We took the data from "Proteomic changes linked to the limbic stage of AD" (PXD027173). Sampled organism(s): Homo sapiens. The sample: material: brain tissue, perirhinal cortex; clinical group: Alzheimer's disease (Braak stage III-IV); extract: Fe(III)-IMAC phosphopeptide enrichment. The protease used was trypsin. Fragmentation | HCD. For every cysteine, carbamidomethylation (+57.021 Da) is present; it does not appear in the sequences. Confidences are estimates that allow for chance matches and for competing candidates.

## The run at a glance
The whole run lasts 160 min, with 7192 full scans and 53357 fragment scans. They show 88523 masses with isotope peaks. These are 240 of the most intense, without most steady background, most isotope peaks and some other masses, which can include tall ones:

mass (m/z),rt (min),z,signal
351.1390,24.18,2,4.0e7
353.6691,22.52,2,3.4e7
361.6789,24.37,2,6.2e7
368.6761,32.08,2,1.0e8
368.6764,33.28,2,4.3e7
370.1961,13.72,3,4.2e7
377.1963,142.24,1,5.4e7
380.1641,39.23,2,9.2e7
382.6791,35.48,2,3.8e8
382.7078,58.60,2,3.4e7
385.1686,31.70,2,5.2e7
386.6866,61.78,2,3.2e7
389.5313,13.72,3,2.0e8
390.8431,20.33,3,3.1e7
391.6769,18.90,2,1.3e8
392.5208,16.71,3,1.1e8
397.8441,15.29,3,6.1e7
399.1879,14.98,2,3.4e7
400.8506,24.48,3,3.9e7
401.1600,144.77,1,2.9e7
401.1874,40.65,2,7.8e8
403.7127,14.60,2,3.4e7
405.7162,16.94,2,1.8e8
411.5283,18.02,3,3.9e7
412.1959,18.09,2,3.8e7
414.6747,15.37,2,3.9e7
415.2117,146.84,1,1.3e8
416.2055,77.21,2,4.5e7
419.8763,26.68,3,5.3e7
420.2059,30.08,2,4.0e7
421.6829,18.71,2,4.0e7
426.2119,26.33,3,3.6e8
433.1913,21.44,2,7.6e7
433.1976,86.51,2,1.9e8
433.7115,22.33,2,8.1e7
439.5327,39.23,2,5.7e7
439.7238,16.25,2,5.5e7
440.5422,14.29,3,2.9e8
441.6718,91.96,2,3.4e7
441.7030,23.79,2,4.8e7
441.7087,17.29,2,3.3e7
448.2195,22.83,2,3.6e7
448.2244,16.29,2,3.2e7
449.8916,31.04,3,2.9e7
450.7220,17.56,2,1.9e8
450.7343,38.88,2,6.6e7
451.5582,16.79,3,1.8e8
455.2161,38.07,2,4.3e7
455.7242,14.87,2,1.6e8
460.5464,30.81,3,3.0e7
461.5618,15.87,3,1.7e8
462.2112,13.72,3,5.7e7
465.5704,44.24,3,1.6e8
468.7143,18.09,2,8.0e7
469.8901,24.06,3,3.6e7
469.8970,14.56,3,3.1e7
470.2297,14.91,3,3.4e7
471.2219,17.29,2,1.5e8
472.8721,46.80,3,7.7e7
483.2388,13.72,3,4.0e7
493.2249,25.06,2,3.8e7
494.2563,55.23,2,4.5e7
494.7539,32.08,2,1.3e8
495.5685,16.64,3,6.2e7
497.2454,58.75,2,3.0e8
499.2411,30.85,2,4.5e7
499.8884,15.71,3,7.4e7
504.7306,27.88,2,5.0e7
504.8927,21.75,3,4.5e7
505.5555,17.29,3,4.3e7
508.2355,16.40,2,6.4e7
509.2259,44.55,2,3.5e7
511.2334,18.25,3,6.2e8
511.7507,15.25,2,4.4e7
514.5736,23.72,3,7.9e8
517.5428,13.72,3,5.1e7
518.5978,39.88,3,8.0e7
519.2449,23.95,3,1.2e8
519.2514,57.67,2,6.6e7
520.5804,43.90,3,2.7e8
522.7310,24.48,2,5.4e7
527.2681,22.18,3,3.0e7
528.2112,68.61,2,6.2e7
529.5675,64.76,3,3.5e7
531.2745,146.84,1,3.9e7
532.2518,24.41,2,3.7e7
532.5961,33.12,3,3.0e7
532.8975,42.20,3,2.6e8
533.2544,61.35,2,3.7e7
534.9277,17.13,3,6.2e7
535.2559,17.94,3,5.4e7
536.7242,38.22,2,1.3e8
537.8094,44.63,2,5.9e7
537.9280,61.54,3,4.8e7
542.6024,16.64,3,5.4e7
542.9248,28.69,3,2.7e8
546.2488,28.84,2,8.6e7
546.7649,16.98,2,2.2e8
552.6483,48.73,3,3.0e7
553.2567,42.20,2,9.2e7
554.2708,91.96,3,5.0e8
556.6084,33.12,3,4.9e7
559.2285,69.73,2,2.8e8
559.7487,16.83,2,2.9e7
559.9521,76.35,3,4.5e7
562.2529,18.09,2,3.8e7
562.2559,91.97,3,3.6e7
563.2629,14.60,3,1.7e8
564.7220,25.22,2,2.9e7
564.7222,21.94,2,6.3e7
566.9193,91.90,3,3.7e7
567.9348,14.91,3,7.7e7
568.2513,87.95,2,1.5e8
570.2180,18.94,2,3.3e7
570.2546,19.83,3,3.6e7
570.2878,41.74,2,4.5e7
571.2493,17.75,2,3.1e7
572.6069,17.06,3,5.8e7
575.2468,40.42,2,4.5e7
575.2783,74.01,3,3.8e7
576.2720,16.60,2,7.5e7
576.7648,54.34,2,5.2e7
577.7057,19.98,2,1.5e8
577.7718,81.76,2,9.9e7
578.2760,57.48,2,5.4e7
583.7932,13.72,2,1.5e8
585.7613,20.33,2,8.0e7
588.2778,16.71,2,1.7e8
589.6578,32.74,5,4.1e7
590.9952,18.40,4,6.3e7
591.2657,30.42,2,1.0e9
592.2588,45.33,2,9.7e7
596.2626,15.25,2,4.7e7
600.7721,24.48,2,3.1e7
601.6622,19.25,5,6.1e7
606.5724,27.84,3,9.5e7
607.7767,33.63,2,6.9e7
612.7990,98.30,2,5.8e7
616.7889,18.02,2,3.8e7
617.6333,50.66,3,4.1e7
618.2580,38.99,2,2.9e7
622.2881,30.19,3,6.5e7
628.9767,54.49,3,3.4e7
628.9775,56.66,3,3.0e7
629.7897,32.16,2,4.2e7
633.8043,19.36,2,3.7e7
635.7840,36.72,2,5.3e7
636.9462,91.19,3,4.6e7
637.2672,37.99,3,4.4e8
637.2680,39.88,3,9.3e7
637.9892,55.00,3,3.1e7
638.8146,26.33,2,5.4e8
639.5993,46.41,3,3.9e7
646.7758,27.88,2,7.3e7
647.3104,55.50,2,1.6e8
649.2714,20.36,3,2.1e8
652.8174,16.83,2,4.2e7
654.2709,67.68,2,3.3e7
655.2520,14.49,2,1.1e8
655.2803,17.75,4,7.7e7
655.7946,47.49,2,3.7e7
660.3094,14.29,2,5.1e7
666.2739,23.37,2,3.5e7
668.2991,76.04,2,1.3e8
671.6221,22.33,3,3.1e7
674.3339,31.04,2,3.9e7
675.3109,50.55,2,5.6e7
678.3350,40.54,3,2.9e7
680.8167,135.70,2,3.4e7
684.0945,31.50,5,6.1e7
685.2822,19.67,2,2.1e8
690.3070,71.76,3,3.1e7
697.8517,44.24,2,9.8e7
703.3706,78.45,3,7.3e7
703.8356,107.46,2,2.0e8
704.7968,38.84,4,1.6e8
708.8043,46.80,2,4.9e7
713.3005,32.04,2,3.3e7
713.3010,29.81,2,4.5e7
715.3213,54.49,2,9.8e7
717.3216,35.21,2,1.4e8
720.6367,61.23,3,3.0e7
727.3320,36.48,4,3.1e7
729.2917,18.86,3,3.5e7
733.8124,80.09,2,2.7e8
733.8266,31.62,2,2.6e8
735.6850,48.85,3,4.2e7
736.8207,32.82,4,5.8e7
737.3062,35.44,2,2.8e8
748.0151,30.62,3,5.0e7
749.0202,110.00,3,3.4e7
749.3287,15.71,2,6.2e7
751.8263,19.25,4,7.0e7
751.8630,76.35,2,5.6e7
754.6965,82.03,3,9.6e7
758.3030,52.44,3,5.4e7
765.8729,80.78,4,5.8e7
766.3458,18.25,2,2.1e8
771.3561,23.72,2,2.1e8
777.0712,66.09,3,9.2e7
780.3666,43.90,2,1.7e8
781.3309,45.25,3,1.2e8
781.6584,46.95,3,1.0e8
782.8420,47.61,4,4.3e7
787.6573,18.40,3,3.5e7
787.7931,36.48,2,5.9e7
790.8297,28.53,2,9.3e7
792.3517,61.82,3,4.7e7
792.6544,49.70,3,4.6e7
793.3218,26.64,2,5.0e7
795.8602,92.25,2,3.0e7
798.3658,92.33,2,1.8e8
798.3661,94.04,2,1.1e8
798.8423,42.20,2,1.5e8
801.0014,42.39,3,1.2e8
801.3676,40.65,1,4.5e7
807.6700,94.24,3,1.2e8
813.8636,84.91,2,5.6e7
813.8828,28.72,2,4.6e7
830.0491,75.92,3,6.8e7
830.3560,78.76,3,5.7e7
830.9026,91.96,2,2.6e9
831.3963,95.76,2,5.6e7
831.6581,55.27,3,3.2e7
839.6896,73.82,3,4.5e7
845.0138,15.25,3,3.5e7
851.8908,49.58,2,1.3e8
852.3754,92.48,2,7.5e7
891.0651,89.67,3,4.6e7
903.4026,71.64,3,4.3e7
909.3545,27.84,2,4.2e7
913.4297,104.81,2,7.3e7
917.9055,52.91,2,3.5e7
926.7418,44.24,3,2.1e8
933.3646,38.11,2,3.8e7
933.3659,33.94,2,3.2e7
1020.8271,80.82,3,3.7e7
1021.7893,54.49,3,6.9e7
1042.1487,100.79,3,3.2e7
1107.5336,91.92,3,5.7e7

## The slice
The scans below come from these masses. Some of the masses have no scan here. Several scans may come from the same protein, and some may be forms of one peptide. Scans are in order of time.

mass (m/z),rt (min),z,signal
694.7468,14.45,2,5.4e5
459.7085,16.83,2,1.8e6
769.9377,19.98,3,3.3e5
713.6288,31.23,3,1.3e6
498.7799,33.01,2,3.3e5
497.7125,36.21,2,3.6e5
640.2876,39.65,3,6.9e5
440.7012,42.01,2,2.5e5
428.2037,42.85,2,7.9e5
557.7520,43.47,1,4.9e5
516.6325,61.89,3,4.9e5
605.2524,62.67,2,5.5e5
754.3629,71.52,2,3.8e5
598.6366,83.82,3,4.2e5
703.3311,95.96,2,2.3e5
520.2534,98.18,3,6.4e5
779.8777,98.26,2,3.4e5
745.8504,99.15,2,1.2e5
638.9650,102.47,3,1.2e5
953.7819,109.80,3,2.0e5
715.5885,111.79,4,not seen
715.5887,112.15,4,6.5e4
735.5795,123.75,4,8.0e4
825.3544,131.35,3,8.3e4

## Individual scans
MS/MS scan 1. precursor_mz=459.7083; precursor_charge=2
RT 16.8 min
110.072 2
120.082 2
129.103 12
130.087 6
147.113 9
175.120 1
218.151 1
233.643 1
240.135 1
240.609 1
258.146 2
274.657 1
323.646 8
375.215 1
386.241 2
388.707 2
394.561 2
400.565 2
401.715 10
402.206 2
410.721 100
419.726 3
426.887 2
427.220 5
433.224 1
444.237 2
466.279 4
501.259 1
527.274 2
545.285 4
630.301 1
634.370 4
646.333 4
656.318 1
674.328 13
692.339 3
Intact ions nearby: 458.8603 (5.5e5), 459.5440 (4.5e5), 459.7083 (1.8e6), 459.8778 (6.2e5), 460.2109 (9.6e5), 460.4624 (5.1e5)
Peak labels:
- y1, 147.113
- b3, 375.215
- y1-H2O, 129.103
- y1-NH3, 130.087
- y2-H2O, 258.146
- b4-H3PO4, 444.237
- b5-H3PO4, 545.285
- b6-H3PO4, 674.328
- p-H3PO4²⁺, 410.721
- immonium F, 120.082
Candidate peptides:
1. RAFS[Phospho]TEK	more likely than not
2. RAFST[Phospho]EK	less likely
From: Actin-related protein 10 (ACTR10, Q9NZ32)

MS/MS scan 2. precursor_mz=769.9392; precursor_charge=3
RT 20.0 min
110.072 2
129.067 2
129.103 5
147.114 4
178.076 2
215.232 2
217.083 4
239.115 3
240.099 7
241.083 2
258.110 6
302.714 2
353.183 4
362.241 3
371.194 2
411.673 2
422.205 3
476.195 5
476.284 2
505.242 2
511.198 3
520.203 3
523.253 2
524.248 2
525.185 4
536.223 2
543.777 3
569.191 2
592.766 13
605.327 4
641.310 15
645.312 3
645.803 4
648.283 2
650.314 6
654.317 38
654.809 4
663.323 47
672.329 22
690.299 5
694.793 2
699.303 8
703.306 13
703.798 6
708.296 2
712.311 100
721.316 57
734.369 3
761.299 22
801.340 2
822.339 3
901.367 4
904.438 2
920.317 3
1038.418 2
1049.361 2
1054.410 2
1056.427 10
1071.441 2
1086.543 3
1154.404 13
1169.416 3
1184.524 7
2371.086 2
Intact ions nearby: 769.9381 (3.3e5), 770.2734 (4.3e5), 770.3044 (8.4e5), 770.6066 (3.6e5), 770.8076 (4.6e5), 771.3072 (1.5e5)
Peak labels: -
Candidate peptides: not identified

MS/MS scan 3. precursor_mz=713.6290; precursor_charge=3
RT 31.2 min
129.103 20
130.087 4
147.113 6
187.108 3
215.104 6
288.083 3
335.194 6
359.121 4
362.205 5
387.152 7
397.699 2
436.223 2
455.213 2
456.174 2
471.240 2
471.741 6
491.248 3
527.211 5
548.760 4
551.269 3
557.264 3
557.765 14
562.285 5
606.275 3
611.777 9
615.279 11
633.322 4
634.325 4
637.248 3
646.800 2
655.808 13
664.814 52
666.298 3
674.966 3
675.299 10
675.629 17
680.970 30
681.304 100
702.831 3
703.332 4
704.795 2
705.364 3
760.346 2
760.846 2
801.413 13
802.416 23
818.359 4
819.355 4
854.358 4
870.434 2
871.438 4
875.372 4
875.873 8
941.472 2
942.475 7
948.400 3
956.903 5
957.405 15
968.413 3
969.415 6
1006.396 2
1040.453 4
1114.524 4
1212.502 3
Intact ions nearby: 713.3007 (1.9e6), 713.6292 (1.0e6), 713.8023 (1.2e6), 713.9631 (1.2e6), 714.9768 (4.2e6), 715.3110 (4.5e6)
Peak labels:
- y1, 147.113
- y3, 335.194
- y5, 551.269
- y6, 666.298
- y7²⁺, 397.699
- y8²⁺, 455.213
- y11²⁺, 611.777
- b5, 637.248
- y1-H2O, 129.103
- y1-NH3, 130.087
- y13-H3PO4²⁺, 702.831
- y14-H3PO4²⁺, 760.346
- y16-H3PO4²⁺, 875.372
- y17-H3PO4²⁺, 956.903
- b7-H3PO4, 819.355
- p-H3PO4³⁺, 680.970
- y13-H3PO4²⁺ M+1, 703.332
- y14-H3PO4²⁺ M+1, 760.846
- y16-H3PO4²⁺ M+1, 875.873
Candidate peptides:
1. KYDDDIS[Phospho]PSEDKDTDSTK	almost certain
From: Kinesin light chain 1 (KLC1, Q07866)

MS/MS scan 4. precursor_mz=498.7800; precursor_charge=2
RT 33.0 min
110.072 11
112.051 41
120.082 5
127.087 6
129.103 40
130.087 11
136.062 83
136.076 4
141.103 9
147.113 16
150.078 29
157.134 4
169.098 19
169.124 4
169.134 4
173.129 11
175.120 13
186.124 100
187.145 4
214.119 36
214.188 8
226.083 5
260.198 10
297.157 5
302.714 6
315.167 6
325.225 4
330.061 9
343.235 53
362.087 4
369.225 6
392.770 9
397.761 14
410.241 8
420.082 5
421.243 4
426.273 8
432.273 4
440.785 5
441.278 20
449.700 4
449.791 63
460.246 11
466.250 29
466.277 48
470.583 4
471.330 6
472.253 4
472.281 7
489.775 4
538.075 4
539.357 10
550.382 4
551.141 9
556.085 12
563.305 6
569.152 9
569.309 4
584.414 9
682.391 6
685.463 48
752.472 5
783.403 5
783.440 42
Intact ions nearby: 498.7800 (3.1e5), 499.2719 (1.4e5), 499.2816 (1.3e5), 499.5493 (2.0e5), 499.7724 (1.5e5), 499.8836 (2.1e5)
Peak labels:
- y1, 147.113
- y2, 260.198
- y4, 569.309
- y5, 682.391
- y6, 783.440
- b2, 214.119
- b3, 315.167
- y1-H2O, 129.103
- y1-NH3, 130.087
- y3-H3PO4, 343.235
- y4-H3PO4, 471.330
- y5-H3PO4, 584.414
- y6-H3PO4, 685.463
- y7-H3PO4²⁺, 392.770
- b3-H2O, 297.157
- b4-H2O, 410.241
- b7-H3PO4, 752.472
- a2, 186.124
- p-H3PO4²⁺, 449.791
- p-H2O²⁺, 489.775
Candidate peptides:
1. NVTLKT[Phospho]IK	almost certain
From: Nucleosome assembly protein 1-like 1 (NAP1L1, P55209) (or a close relative)

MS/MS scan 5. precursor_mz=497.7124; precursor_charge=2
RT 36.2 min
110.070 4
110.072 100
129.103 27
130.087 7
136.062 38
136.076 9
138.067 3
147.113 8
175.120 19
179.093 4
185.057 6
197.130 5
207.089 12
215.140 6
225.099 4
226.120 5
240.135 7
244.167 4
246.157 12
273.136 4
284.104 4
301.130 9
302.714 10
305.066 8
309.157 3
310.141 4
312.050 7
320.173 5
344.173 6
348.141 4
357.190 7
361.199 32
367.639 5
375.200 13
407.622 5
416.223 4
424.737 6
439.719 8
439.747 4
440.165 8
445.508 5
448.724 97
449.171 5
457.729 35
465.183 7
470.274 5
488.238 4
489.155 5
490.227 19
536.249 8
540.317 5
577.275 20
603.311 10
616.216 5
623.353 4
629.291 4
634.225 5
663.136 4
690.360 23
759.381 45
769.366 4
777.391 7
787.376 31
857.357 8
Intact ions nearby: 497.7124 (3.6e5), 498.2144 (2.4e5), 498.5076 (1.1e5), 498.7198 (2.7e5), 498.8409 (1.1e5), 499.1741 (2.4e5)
Peak labels:
- y1, 175.120
- y2, 361.199
- y4, 577.275
- y5, 690.360
- y6, 857.357
- b2, 305.066
- b5, 634.225
- y2-NH3, 344.173
- y6-H3PO4, 759.381
- b2-H3PO4, 207.089
- b3-H3PO4, 320.173
- b5-H3PO4, 536.249
- b5-H2O, 616.216
- p-H3PO4²⁺, 448.724
- immonium H, 110.072
Candidate peptides:
1. HS[Phospho]ISEWR	almost certain
From: Membrane-associated phosphatidylinositol transfer protein 2 (PITPNM2, Q9BZ72)

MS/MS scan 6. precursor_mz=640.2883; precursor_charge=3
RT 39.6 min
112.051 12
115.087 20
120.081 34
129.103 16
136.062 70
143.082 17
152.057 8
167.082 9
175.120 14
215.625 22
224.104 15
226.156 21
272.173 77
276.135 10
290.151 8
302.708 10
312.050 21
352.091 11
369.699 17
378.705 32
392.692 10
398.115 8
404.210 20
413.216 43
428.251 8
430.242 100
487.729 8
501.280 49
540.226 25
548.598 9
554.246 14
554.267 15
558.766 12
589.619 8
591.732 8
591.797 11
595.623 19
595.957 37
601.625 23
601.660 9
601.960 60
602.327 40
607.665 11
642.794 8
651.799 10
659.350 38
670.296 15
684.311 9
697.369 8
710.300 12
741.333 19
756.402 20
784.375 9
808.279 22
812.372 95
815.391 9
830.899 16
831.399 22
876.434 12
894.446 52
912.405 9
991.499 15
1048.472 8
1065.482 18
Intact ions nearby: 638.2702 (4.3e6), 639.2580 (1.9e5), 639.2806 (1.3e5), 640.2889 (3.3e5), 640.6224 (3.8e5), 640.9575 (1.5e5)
Peak labels:
- y1, 175.120
- y4, 430.242
- y4²⁺, 215.625
- y5, 501.280
- y6, 602.327
- y7, 659.350
- y8, 756.402
- y8²⁺, 378.705
- y11²⁺, 554.246
- b2, 143.082
- b3, 290.151
- b6, 684.311
- b7, 741.333
- b8, 812.372
- y4-NH3, 413.216
- y8-H2O²⁺, 369.699
- b11-H3PO4, 1065.482
- a2, 115.087
- a8, 784.375
- int. FQ, 276.135
- int. PSS[Phospho], 352.091
- immonium F, 120.081
Candidate peptides:
1. AAFQEHGAPSS[Phospho]PGTAPASR	about even
2. AAFQEHGAPS[Phospho]SPGTAPASR	about even
From: Membrane-associated phosphatidylinositol transfer protein 2 (PITPNM2, Q9BZ72)

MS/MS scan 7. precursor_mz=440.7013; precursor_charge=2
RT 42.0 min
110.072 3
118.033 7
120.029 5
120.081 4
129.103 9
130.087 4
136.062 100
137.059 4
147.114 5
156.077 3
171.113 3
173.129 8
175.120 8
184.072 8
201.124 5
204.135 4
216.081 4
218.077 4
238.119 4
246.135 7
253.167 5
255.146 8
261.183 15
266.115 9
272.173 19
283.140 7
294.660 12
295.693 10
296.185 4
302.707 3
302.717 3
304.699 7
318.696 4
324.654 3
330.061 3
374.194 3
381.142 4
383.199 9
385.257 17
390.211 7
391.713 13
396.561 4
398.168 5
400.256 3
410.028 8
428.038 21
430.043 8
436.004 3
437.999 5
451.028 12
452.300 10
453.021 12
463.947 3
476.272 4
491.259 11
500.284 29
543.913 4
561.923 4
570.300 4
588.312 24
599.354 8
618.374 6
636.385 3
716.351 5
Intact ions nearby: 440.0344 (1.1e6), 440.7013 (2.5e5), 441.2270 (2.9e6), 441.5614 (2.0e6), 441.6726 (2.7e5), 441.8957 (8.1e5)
Peak labels:
- y1, 175.120
- y2, 272.173
- y3, 385.257
- y4, 500.284
- y5, 599.354
- y2-NH3, 255.146
- b2-H3PO4, 184.072
- b3-H3PO4, 283.140
- b4-H3PO4, 398.168
- p-H3PO4²⁺, 391.713
Candidate peptides:
1. S[Phospho]NVDIPR	almost certain
From: Membrane-associated phosphatidylinositol transfer protein 2 (PITPNM2, Q9BZ72)

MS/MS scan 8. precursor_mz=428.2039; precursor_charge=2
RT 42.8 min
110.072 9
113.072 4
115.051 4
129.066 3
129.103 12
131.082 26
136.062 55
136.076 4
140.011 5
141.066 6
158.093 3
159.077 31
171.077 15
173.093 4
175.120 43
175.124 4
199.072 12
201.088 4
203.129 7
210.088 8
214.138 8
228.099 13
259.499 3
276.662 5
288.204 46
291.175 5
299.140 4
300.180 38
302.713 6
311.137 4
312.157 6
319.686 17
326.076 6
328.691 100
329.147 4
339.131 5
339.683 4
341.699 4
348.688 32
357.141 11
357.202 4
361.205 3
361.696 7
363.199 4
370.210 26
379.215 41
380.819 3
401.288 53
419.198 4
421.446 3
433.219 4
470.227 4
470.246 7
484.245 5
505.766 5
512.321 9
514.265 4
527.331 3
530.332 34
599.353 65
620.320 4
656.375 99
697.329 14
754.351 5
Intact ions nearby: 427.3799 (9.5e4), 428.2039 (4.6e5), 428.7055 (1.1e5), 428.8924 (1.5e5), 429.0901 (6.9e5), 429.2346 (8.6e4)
Peak labels:
- y1, 175.120
- y2, 288.204
- y3, 401.288
- y4, 530.332
- y5, 697.329
- y6, 754.351
- b2, 159.077
- b3, 326.076
- y1-NH3, 158.093
- y4-H2O, 512.321
- y5-H3PO4, 599.353
- y5-H3PO4²⁺, 300.180
- y6-H3PO4, 656.375
- y6-H3PO4²⁺, 328.691
- b2-H2O, 141.066
- b3-H3PO4, 228.099
- b4-H3PO4, 357.141
- b5-H3PO4, 470.227
- a2, 131.082
- p-H3PO4²⁺, 379.215
- p-H2O²⁺, 419.198
Candidate peptides:
1. TGS[Phospho]EIIR	almost certain
From: Synaptotagmin-like protein 4 (SYTL4, Q96C24)

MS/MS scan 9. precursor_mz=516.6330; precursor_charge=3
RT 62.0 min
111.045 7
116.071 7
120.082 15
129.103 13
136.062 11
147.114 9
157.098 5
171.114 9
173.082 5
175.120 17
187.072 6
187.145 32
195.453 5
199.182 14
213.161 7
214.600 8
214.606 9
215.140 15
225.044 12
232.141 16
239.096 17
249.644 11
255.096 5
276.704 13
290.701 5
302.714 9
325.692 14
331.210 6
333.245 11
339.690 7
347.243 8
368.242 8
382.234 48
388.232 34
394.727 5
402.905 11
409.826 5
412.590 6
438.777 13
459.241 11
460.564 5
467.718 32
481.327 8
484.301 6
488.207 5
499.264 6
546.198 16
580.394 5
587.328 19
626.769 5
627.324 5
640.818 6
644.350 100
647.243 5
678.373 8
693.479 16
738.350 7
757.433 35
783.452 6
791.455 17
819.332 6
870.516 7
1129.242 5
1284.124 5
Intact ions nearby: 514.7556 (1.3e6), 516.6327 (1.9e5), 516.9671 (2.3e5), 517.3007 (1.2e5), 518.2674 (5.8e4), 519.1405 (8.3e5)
Peak labels:
- y1, 175.120
- y2, 232.141
- y3, 331.210
- y4, 388.232
- y6, 587.328
- y7, 644.350
- y8, 757.433
- y9, 870.516
- b5, 678.373
- b5²⁺, 339.690
- b6, 791.455
- y5-NH3, 499.264
- y7-NH3, 627.324
- b3-H3PO4, 368.242
- b4-H3PO4, 481.327
- b5-H3PO4, 580.394
- b5-H3PO4²⁺, 290.701
- b6-H3PO4, 693.479
- b6-H3PO4²⁺, 347.243
- int. GV-CO, 129.103
- int. GV, 157.098
- int. IG, 171.114
- int. LV, 213.161
Candidate peptides:
1. RKT[Phospho]LVLIGAQGVGR	almost certain
From: MAGUK p55 subfamily member 2 (MPP2, Q14168) (or a close relative)

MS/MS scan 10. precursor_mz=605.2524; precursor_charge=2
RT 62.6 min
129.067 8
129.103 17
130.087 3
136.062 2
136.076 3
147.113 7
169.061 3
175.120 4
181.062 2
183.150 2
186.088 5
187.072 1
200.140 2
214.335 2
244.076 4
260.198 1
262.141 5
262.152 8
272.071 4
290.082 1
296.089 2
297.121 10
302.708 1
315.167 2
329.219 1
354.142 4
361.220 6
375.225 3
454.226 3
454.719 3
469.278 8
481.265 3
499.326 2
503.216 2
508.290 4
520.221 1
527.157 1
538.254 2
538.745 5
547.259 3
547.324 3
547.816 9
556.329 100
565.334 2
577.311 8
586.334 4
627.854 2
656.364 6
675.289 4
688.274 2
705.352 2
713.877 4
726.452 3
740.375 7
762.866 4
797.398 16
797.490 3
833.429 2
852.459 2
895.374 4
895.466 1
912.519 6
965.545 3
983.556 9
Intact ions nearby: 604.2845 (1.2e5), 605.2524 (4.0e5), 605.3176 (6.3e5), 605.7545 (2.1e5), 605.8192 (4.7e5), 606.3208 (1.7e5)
Peak labels:
- y1, 175.120
- y2, 262.152
- y3, 361.220
- y4, 508.290
- y5, 675.289
- y7, 895.374
- b2, 187.072
- y5-H3PO4, 577.311
- y6-H3PO4, 740.375
- y7-H3PO4, 797.398
- y8-H2O²⁺, 503.216
- b2-H2O, 169.061
- b3-H2O, 297.121
- b4-H2O, 354.142
- immonium Y, 136.076
Candidate peptides:
1. EGQGYS[Phospho]FVSR	almost certain
From: MAGUK p55 subfamily member 2 (MPP2, Q14168)

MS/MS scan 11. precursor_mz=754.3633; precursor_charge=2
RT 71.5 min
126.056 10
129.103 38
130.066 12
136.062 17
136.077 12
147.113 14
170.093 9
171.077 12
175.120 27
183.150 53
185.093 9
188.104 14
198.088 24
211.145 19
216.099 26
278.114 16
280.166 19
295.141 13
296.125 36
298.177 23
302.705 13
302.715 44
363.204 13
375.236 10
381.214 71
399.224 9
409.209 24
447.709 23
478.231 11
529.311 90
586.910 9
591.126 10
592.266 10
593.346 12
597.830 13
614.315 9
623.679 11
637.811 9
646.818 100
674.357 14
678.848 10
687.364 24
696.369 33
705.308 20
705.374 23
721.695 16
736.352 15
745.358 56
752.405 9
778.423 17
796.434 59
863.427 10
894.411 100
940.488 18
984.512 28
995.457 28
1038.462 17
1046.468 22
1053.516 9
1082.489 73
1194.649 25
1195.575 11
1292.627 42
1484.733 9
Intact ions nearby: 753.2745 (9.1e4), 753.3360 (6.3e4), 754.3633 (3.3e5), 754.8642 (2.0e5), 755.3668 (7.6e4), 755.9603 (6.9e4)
Peak labels:
- y1, 175.120
- y3, 375.236
- y5, 529.311
- y8, 894.411
- y8²⁺, 447.709
- y9, 995.457
- y10, 1082.489
- y11, 1195.575
- y12, 1292.627
- y12²⁺, 646.818
- b2, 216.099
- b6, 614.315
- y8-H3PO4, 796.434
- y10-H3PO4, 984.512
- y12-H3PO4, 1194.649
- y12-H3PO4²⁺, 597.830
- y12-H2O²⁺, 637.811
- b2-H2O, 198.088
- b3-H2O, 295.141
- b3-NH3, 296.125
- b4-NH3, 409.209
- a2, 188.104
- p-H3PO4²⁺, 705.374
- p-H2O²⁺, 745.358
- int. PI-CO, 183.150
- int. SP, 185.093
- int. PI, 211.145
- int. SPI-H2O, 280.166
- int. SPI, 298.177
- int. PIST, 399.224
Candidate peptides:
1. QSPISTPTS[Phospho]PGSLR	highly likely
2. QSPISTPT[Phospho]SPGSLR	less likely
From: Neuronal migration protein doublecortin (DCX, O43602)

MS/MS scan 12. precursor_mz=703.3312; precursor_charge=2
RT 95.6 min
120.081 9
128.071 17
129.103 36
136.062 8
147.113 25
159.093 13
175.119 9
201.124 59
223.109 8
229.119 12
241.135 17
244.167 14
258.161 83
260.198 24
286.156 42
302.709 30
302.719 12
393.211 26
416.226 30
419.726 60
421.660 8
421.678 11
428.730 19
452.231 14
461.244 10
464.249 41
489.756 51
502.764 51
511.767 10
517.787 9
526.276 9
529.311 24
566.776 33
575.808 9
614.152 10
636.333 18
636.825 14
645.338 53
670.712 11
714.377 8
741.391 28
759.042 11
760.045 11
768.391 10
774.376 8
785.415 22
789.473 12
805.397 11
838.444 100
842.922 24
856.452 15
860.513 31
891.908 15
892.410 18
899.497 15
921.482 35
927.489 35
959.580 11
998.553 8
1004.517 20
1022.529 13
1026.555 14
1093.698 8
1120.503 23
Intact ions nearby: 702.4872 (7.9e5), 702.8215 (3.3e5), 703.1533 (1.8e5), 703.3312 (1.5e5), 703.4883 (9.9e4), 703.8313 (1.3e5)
Peak labels:
- y1, 175.119
- y4, 416.226
- y5, 529.311
- y7, 741.391
- y8, 838.444
- y8²⁺, 419.726
- y10, 1120.503
- b2, 286.156
- y9-H3PO4, 921.482
- y9-H3PO4²⁺, 461.244
- y10-H3PO4, 1022.529
- y10-H3PO4²⁺, 511.767
- a2, 258.161
- immonium W, 159.093
Candidate peptides:
1. WVTT[Phospho]PPDIPGSR	almost certain
From: Mitochondrial outer membrane protein SLC25A46 (SLC25A46, Q96AG3)

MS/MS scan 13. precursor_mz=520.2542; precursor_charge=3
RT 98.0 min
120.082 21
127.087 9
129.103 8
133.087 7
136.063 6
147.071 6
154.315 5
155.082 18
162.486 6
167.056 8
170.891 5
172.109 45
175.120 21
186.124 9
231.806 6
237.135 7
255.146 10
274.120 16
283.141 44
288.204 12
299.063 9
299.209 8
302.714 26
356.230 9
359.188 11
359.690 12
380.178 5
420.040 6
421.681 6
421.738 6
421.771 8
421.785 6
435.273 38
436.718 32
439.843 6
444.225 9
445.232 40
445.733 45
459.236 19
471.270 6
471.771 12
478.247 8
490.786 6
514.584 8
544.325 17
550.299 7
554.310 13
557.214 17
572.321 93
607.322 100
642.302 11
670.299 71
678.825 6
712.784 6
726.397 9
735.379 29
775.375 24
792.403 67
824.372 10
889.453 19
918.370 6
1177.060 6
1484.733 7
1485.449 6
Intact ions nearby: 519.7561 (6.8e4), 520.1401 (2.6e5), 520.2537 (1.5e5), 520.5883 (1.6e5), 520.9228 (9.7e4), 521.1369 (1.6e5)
Peak labels:
- y1, 175.120
- y2, 288.204
- y3, 435.273
- y4, 550.299
- y5, 607.322
- y6, 735.379
- y7, 792.403
- y8, 889.453
- y8²⁺, 445.232
- b2, 186.124
- b5, 557.214
- b6, 670.299
- b8, 824.372
- y6-H2O²⁺, 359.188
- y7-NH3, 775.375
- y8-NH3²⁺, 436.718
- b3-H3PO4, 255.146
- b5-H3PO4, 459.236
- b6-H3PO4, 572.321
- b8-H3PO4, 726.397
- a6, 642.302
- int. PG-CO, 127.087
- int. PG, 155.082
- int. PGQ, 283.141
- immonium F, 120.082
- y8²⁺ M+1, 445.733
Candidate peptides:
1. KGS[Phospho]FGLPGQGDFLR	almost certain
From: Membrane-associated phosphatidylinositol transfer protein 2 (PITPNM2, Q9BZ72)

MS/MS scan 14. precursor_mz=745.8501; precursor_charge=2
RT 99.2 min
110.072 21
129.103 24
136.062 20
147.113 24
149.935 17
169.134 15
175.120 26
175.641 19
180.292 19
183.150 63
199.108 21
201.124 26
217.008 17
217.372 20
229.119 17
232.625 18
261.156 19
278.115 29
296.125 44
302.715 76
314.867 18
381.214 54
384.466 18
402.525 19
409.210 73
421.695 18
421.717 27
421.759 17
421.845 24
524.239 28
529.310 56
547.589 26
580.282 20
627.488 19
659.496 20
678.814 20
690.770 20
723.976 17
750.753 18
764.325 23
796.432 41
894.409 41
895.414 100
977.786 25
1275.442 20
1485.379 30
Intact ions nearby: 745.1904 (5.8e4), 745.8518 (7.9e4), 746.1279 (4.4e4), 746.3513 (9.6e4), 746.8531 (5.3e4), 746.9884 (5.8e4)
Compared with scan 11, the neutral mass is about 17.03 Da lighter. The peaks in common include that scan's y1, y5 and y8.
Peak labels:
- y1, 175.120
- y5, 529.310
- y8, 894.409
- b3, 296.125
- b4, 409.210
- y8-H3PO4, 796.432
- b3-H2O, 278.115
- a4, 381.214
Candidate peptides:
1. [Gln->pyro-Glu]-QSPISTPTS[Phospho]PGSLR	highly likely
From: Neuronal migration protein doublecortin (DCX, O43602)

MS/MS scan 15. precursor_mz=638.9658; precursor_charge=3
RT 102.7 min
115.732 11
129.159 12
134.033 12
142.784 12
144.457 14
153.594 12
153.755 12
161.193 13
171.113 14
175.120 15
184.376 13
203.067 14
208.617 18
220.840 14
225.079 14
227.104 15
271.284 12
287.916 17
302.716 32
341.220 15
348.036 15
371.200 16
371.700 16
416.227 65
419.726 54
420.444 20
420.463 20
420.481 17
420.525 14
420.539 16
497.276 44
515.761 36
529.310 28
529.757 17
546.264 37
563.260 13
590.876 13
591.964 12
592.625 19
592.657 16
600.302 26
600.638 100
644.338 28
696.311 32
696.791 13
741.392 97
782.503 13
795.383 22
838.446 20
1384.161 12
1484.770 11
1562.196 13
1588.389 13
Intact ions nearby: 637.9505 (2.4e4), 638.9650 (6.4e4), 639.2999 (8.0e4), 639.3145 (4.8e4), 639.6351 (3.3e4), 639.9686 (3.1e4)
Compared with scan 12, the neutral mass is about 509.23 Da heavier. Shared peaks include scan 12's y1, y4, y5, y7, y8 and y8²⁺. Shifted by that mass: scan 12's b2 to 795.383 (b7 here).
Peak labels:
- y1, 175.120
- y4, 416.227
- y4²⁺, 208.617
- y5, 529.310
- y6, 644.338
- y7, 741.392
- y7²⁺, 371.200
- y8, 838.446
- y8²⁺, 419.726
- b2, 203.067
- b6, 696.311
- b7, 795.383
Candidate peptides:
1. SDLGHWVTT[Phospho]PPDIPGSR	about even
2. SDLGHWVT[Phospho]TPPDIPGSR	about even
From: Mitochondrial outer membrane protein SLC25A46 (SLC25A46, Q96AG3)

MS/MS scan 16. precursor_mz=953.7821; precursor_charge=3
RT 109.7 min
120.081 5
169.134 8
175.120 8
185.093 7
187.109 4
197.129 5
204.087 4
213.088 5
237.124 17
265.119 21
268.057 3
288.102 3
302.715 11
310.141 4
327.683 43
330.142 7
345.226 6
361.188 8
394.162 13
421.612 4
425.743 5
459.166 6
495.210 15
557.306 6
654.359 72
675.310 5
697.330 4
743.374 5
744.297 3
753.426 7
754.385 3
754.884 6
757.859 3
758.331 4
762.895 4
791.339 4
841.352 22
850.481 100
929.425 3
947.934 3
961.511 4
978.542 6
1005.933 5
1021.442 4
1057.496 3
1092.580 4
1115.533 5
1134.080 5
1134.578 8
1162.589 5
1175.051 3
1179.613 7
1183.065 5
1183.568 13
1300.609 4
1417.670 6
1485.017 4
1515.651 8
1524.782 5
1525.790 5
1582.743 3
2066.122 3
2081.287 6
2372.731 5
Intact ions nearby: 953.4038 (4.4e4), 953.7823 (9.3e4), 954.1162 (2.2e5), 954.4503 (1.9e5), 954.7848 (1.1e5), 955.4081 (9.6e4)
Peak labels:
- y1, 175.120
- y3, 345.226
- y5, 557.306
- y6, 654.359
- y6²⁺, 327.683
- y7, 753.426
- y8, 850.481
- y8²⁺, 425.743
- y9, 978.542
- y10, 1092.580
- y11, 1179.613
- y14, 1524.782
- y14²⁺, 762.895
- y22²⁺, 1183.065
- b2, 265.119
- b3, 394.162
- b4, 495.210
- y9-NH3, 961.511
- y11-NH3, 1162.589
- y14-NH3²⁺, 754.385
- y22-H3PO4²⁺, 1134.080
- b14-H2O, 1515.651
- b15-H3PO4, 1582.743
- a2, 237.124
- int. PV-CO, 169.134
- int. DP-CO, 185.093
- int. PV, 197.129
- int. DP, 213.088
- int. PPD, 310.141
- int. SNQ, 330.142
- int. PPPS[Phospho], 459.166
- int. PTFSNQ, 675.310
- immonium F, 120.081
- y14-NH3²⁺ M+1, 754.884
- y22-H3PO4²⁺ M+1, 1134.578
- y22²⁺ M+1, 1183.568
- y14 M+1, 1525.790
Candidate peptides:
1. TYETPPPS[Phospho]PGLDPTFSNQPVPPDAVR	almost certain
From: MAGUK p55 subfamily member 2 (MPP2, Q14168)

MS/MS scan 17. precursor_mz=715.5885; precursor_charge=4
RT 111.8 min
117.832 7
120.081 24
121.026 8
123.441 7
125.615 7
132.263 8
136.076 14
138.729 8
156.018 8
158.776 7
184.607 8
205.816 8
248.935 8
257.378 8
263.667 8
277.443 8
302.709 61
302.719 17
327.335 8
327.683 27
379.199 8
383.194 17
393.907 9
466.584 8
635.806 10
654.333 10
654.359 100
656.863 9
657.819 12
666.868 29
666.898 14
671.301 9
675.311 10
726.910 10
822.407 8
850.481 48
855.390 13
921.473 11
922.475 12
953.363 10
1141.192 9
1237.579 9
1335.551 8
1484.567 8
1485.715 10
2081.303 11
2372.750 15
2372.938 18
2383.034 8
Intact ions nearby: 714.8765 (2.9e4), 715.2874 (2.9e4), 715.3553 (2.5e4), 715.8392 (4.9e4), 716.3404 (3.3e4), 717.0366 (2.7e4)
Peak labels:
- y6, 654.359
- y6²⁺, 327.683
- y8, 850.481
- b8, 953.363
- b12, 1335.551
- b6-H3PO4, 671.301
- b8-H3PO4, 855.390
- b12-H3PO4, 1237.579
- int. PPPS, 379.199
- int. PGLD, 383.194
- int. PTFSNQ, 675.311
- immonium F, 120.081
- immonium Y, 136.076
Candidate peptides:
1. TYET[Phospho]PPPSPGLDPTFSNQPVPPDAVR	less likely
2. T[Phospho]YETPPPSPGLDPTFSNQPVPPDAVR	less likely
3. TYETPPPS[Phospho]PGLDPTFSNQPVPPDAVR	less likely
From: MAGUK p55 subfamily member 2 (MPP2, Q14168), if the peptide is right

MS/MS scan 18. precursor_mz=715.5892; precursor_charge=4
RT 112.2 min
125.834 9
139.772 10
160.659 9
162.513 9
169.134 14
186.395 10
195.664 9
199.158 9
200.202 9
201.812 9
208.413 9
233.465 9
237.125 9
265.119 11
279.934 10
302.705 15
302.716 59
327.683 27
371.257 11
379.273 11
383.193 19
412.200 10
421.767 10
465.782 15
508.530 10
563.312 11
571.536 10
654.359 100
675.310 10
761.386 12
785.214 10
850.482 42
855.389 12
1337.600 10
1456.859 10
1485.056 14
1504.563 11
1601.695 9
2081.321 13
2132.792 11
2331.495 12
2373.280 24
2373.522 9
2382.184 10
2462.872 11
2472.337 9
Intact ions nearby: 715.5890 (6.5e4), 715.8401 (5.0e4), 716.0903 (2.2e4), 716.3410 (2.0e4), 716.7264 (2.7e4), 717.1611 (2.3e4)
Peak labels:
- y6, 654.359
- y6²⁺, 327.683
- y8, 850.482
- b2, 265.119
- b8-H3PO4, 855.389
- a2, 237.125
- int. PGLD, 383.193
- int. PTFSNQ, 675.310
Candidate peptides:
1. TYET[Phospho]PPPSPGLDPTFSNQPVPPDAVR	less likely
2. TYETPPPS[Phospho]PGLDPTFSNQPVPPDAVR	less likely
From: MAGUK p55 subfamily member 2 (MPP2, Q14168), if the peptide is right

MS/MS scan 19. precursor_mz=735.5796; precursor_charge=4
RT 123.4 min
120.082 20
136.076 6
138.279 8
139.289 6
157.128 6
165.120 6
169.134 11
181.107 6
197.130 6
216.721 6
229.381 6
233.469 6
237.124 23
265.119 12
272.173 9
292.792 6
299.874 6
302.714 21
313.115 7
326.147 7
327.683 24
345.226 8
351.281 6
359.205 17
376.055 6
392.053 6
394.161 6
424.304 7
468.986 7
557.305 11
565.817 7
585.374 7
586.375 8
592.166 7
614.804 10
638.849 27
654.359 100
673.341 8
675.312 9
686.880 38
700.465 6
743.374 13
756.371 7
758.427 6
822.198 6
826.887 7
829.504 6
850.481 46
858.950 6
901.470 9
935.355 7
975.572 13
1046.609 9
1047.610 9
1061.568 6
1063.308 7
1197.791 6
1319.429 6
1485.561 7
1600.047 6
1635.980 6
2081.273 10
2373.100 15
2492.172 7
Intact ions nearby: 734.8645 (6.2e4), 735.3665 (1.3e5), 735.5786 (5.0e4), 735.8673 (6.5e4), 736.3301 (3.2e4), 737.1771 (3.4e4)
Relative to scan 16, the neutral mass is about 79.96 Da heavier. Recurring here: scan 16's b2, b3, y3, y5, y6, y6²⁺ and y8.
Peak labels:
- y3, 345.226
- y5, 557.305
- y6, 654.359
- y6²⁺, 327.683
- y8, 850.481
- b2, 265.119
- b3, 394.161
- b8-H3PO4, 935.355
- a2, 237.124
- int. PTFSNQ, 675.312
- immonium F, 120.082
- immonium Y, 136.076
Candidate peptides:
1. TYET[Phospho]PPPS[Phospho]PGLDPTFSNQPVPPDAVR	more likely than not
2. TYET[Phospho]PPPSPGLDPTFS[Phospho]NQPVPPDAVR	less likely
From: MAGUK p55 subfamily member 2 (MPP2, Q14168), if the peptide is right

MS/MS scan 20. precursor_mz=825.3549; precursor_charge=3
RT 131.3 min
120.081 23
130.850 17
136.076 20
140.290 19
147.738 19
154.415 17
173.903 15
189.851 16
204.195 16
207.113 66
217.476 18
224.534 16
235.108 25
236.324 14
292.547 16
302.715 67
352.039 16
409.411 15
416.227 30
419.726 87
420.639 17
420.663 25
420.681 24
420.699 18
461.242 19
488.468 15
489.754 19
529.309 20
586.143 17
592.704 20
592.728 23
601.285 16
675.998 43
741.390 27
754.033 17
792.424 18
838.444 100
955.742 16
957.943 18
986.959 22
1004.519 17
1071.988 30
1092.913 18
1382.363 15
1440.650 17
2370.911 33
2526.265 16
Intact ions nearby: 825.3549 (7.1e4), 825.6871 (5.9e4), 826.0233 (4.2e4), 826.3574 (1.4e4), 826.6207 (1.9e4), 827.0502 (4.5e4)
Peak labels:
- y4, 416.227
- y5, 529.309
- y7, 741.390
- y8, 838.444
- y8²⁺, 419.726
- y17²⁺, 957.943
- b2, 235.108
- y9-H3PO4²⁺, 461.242
- y11-H2O²⁺, 601.285
- a2, 207.113
- immonium F, 120.081
Candidate peptides:
1. SFS[Phospho]TGSDLGHWVTT[Phospho]PPDIPGSR	about even
2. SFS[Phospho]TGSDLGHWVT[Phospho]TPPDIPGSR	less likely
3. SFST[Phospho]GSDLGHWVTT[Phospho]PPDIPGSR	less likely
From: Mitochondrial outer membrane protein SLC25A46 (SLC25A46, Q96AG3), if the peptide is right

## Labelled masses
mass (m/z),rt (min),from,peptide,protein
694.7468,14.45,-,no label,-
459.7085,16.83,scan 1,RAFS[Phospho]TEK (site uncertain),ACTR10
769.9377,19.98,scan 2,no label,-
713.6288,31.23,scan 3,KYDDDIS[Phospho]PSEDKDTDSTK,KLC1
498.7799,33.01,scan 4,NVTLKT[Phospho]IK,NAP1L1 (or a close relative)
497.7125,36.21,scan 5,HS[Phospho]ISEWR,PITPNM2
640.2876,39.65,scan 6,AAFQEHGAPSS[Phospho]PGTAPASR (site uncertain),PITPNM2
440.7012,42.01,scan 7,S[Phospho]NVDIPR,PITPNM2
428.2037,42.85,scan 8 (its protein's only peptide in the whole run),TGS[Phospho]EIIR,SYTL4 (rests on one peptide)
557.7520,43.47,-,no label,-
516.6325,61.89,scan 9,RKT[Phospho]LVLIGAQGVGR,MPP2 (or a close relative)
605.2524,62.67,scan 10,EGQGYS[Phospho]FVSR,MPP2
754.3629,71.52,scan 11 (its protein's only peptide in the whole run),QSPISTPTS[Phospho]PGSLR (site uncertain),DCX (rests on one peptide)
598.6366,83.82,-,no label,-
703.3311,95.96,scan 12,WVTT[Phospho]PPDIPGSR,SLC25A46
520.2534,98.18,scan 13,KGS[Phospho]FGLPGQGDFLR,PITPNM2
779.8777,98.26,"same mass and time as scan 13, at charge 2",KGS[Phospho]FGLPGQGDFLR,PITPNM2
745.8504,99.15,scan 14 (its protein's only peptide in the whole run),[Gln->pyro-Glu]-QSPISTPTS[Phospho]PGSLR,DCX (rests on one peptide)
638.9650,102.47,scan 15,SDLGHWVTT[Phospho]PPDIPGSR (site uncertain),SLC25A46
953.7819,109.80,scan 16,TYETPPPS[Phospho]PGLDPTFSNQPVPPDAVR,MPP2
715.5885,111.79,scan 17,TYET[Phospho]PPPSPGLDPTFSNQPVPPDAVR (only a guess),"MPP2, if the peptide is right"
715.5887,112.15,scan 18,TYET[Phospho]PPPSPGLDPTFSNQPVPPDAVR (only a guess),"MPP2, if the peptide is right"
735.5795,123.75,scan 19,TYET[Phospho]PPPS[Phospho]PGLDPTFSNQPVPPDAVR (uncertain),"MPP2, if the peptide is right"
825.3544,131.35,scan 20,SFS[Phospho]TGSDLGHWVTT[Phospho]PPDIPGSR (only a guess),"SLC25A46, if the peptide is right"

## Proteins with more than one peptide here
- Scans 5, 6, 7 and 13: 4 peptides of Membrane-associated phosphatidylinositol transfer protein 2 (PITPNM2, Q9BZ72). These scans cover residues 323-329, 644-650, 810-828 and 1275-1288 of its 1349 residues.
- Scans 9, 10 and 16: 3 peptides of MAGUK p55 subfamily member 2 (MPP2, Q14168). These scans cover residues 138-163, 374-387 and 419-428 of its 576 residues. 1 of the peptides could also come from a close relative. Scans 17, 18 and 19 may belong here too.
- Scans 12 and 15: 2 peptides of Mitochondrial outer membrane protein SLC25A46 (SLC25A46, Q96AG3). These scans cover residues 37-53 of its 418 residues. Scan 20 may belong here too.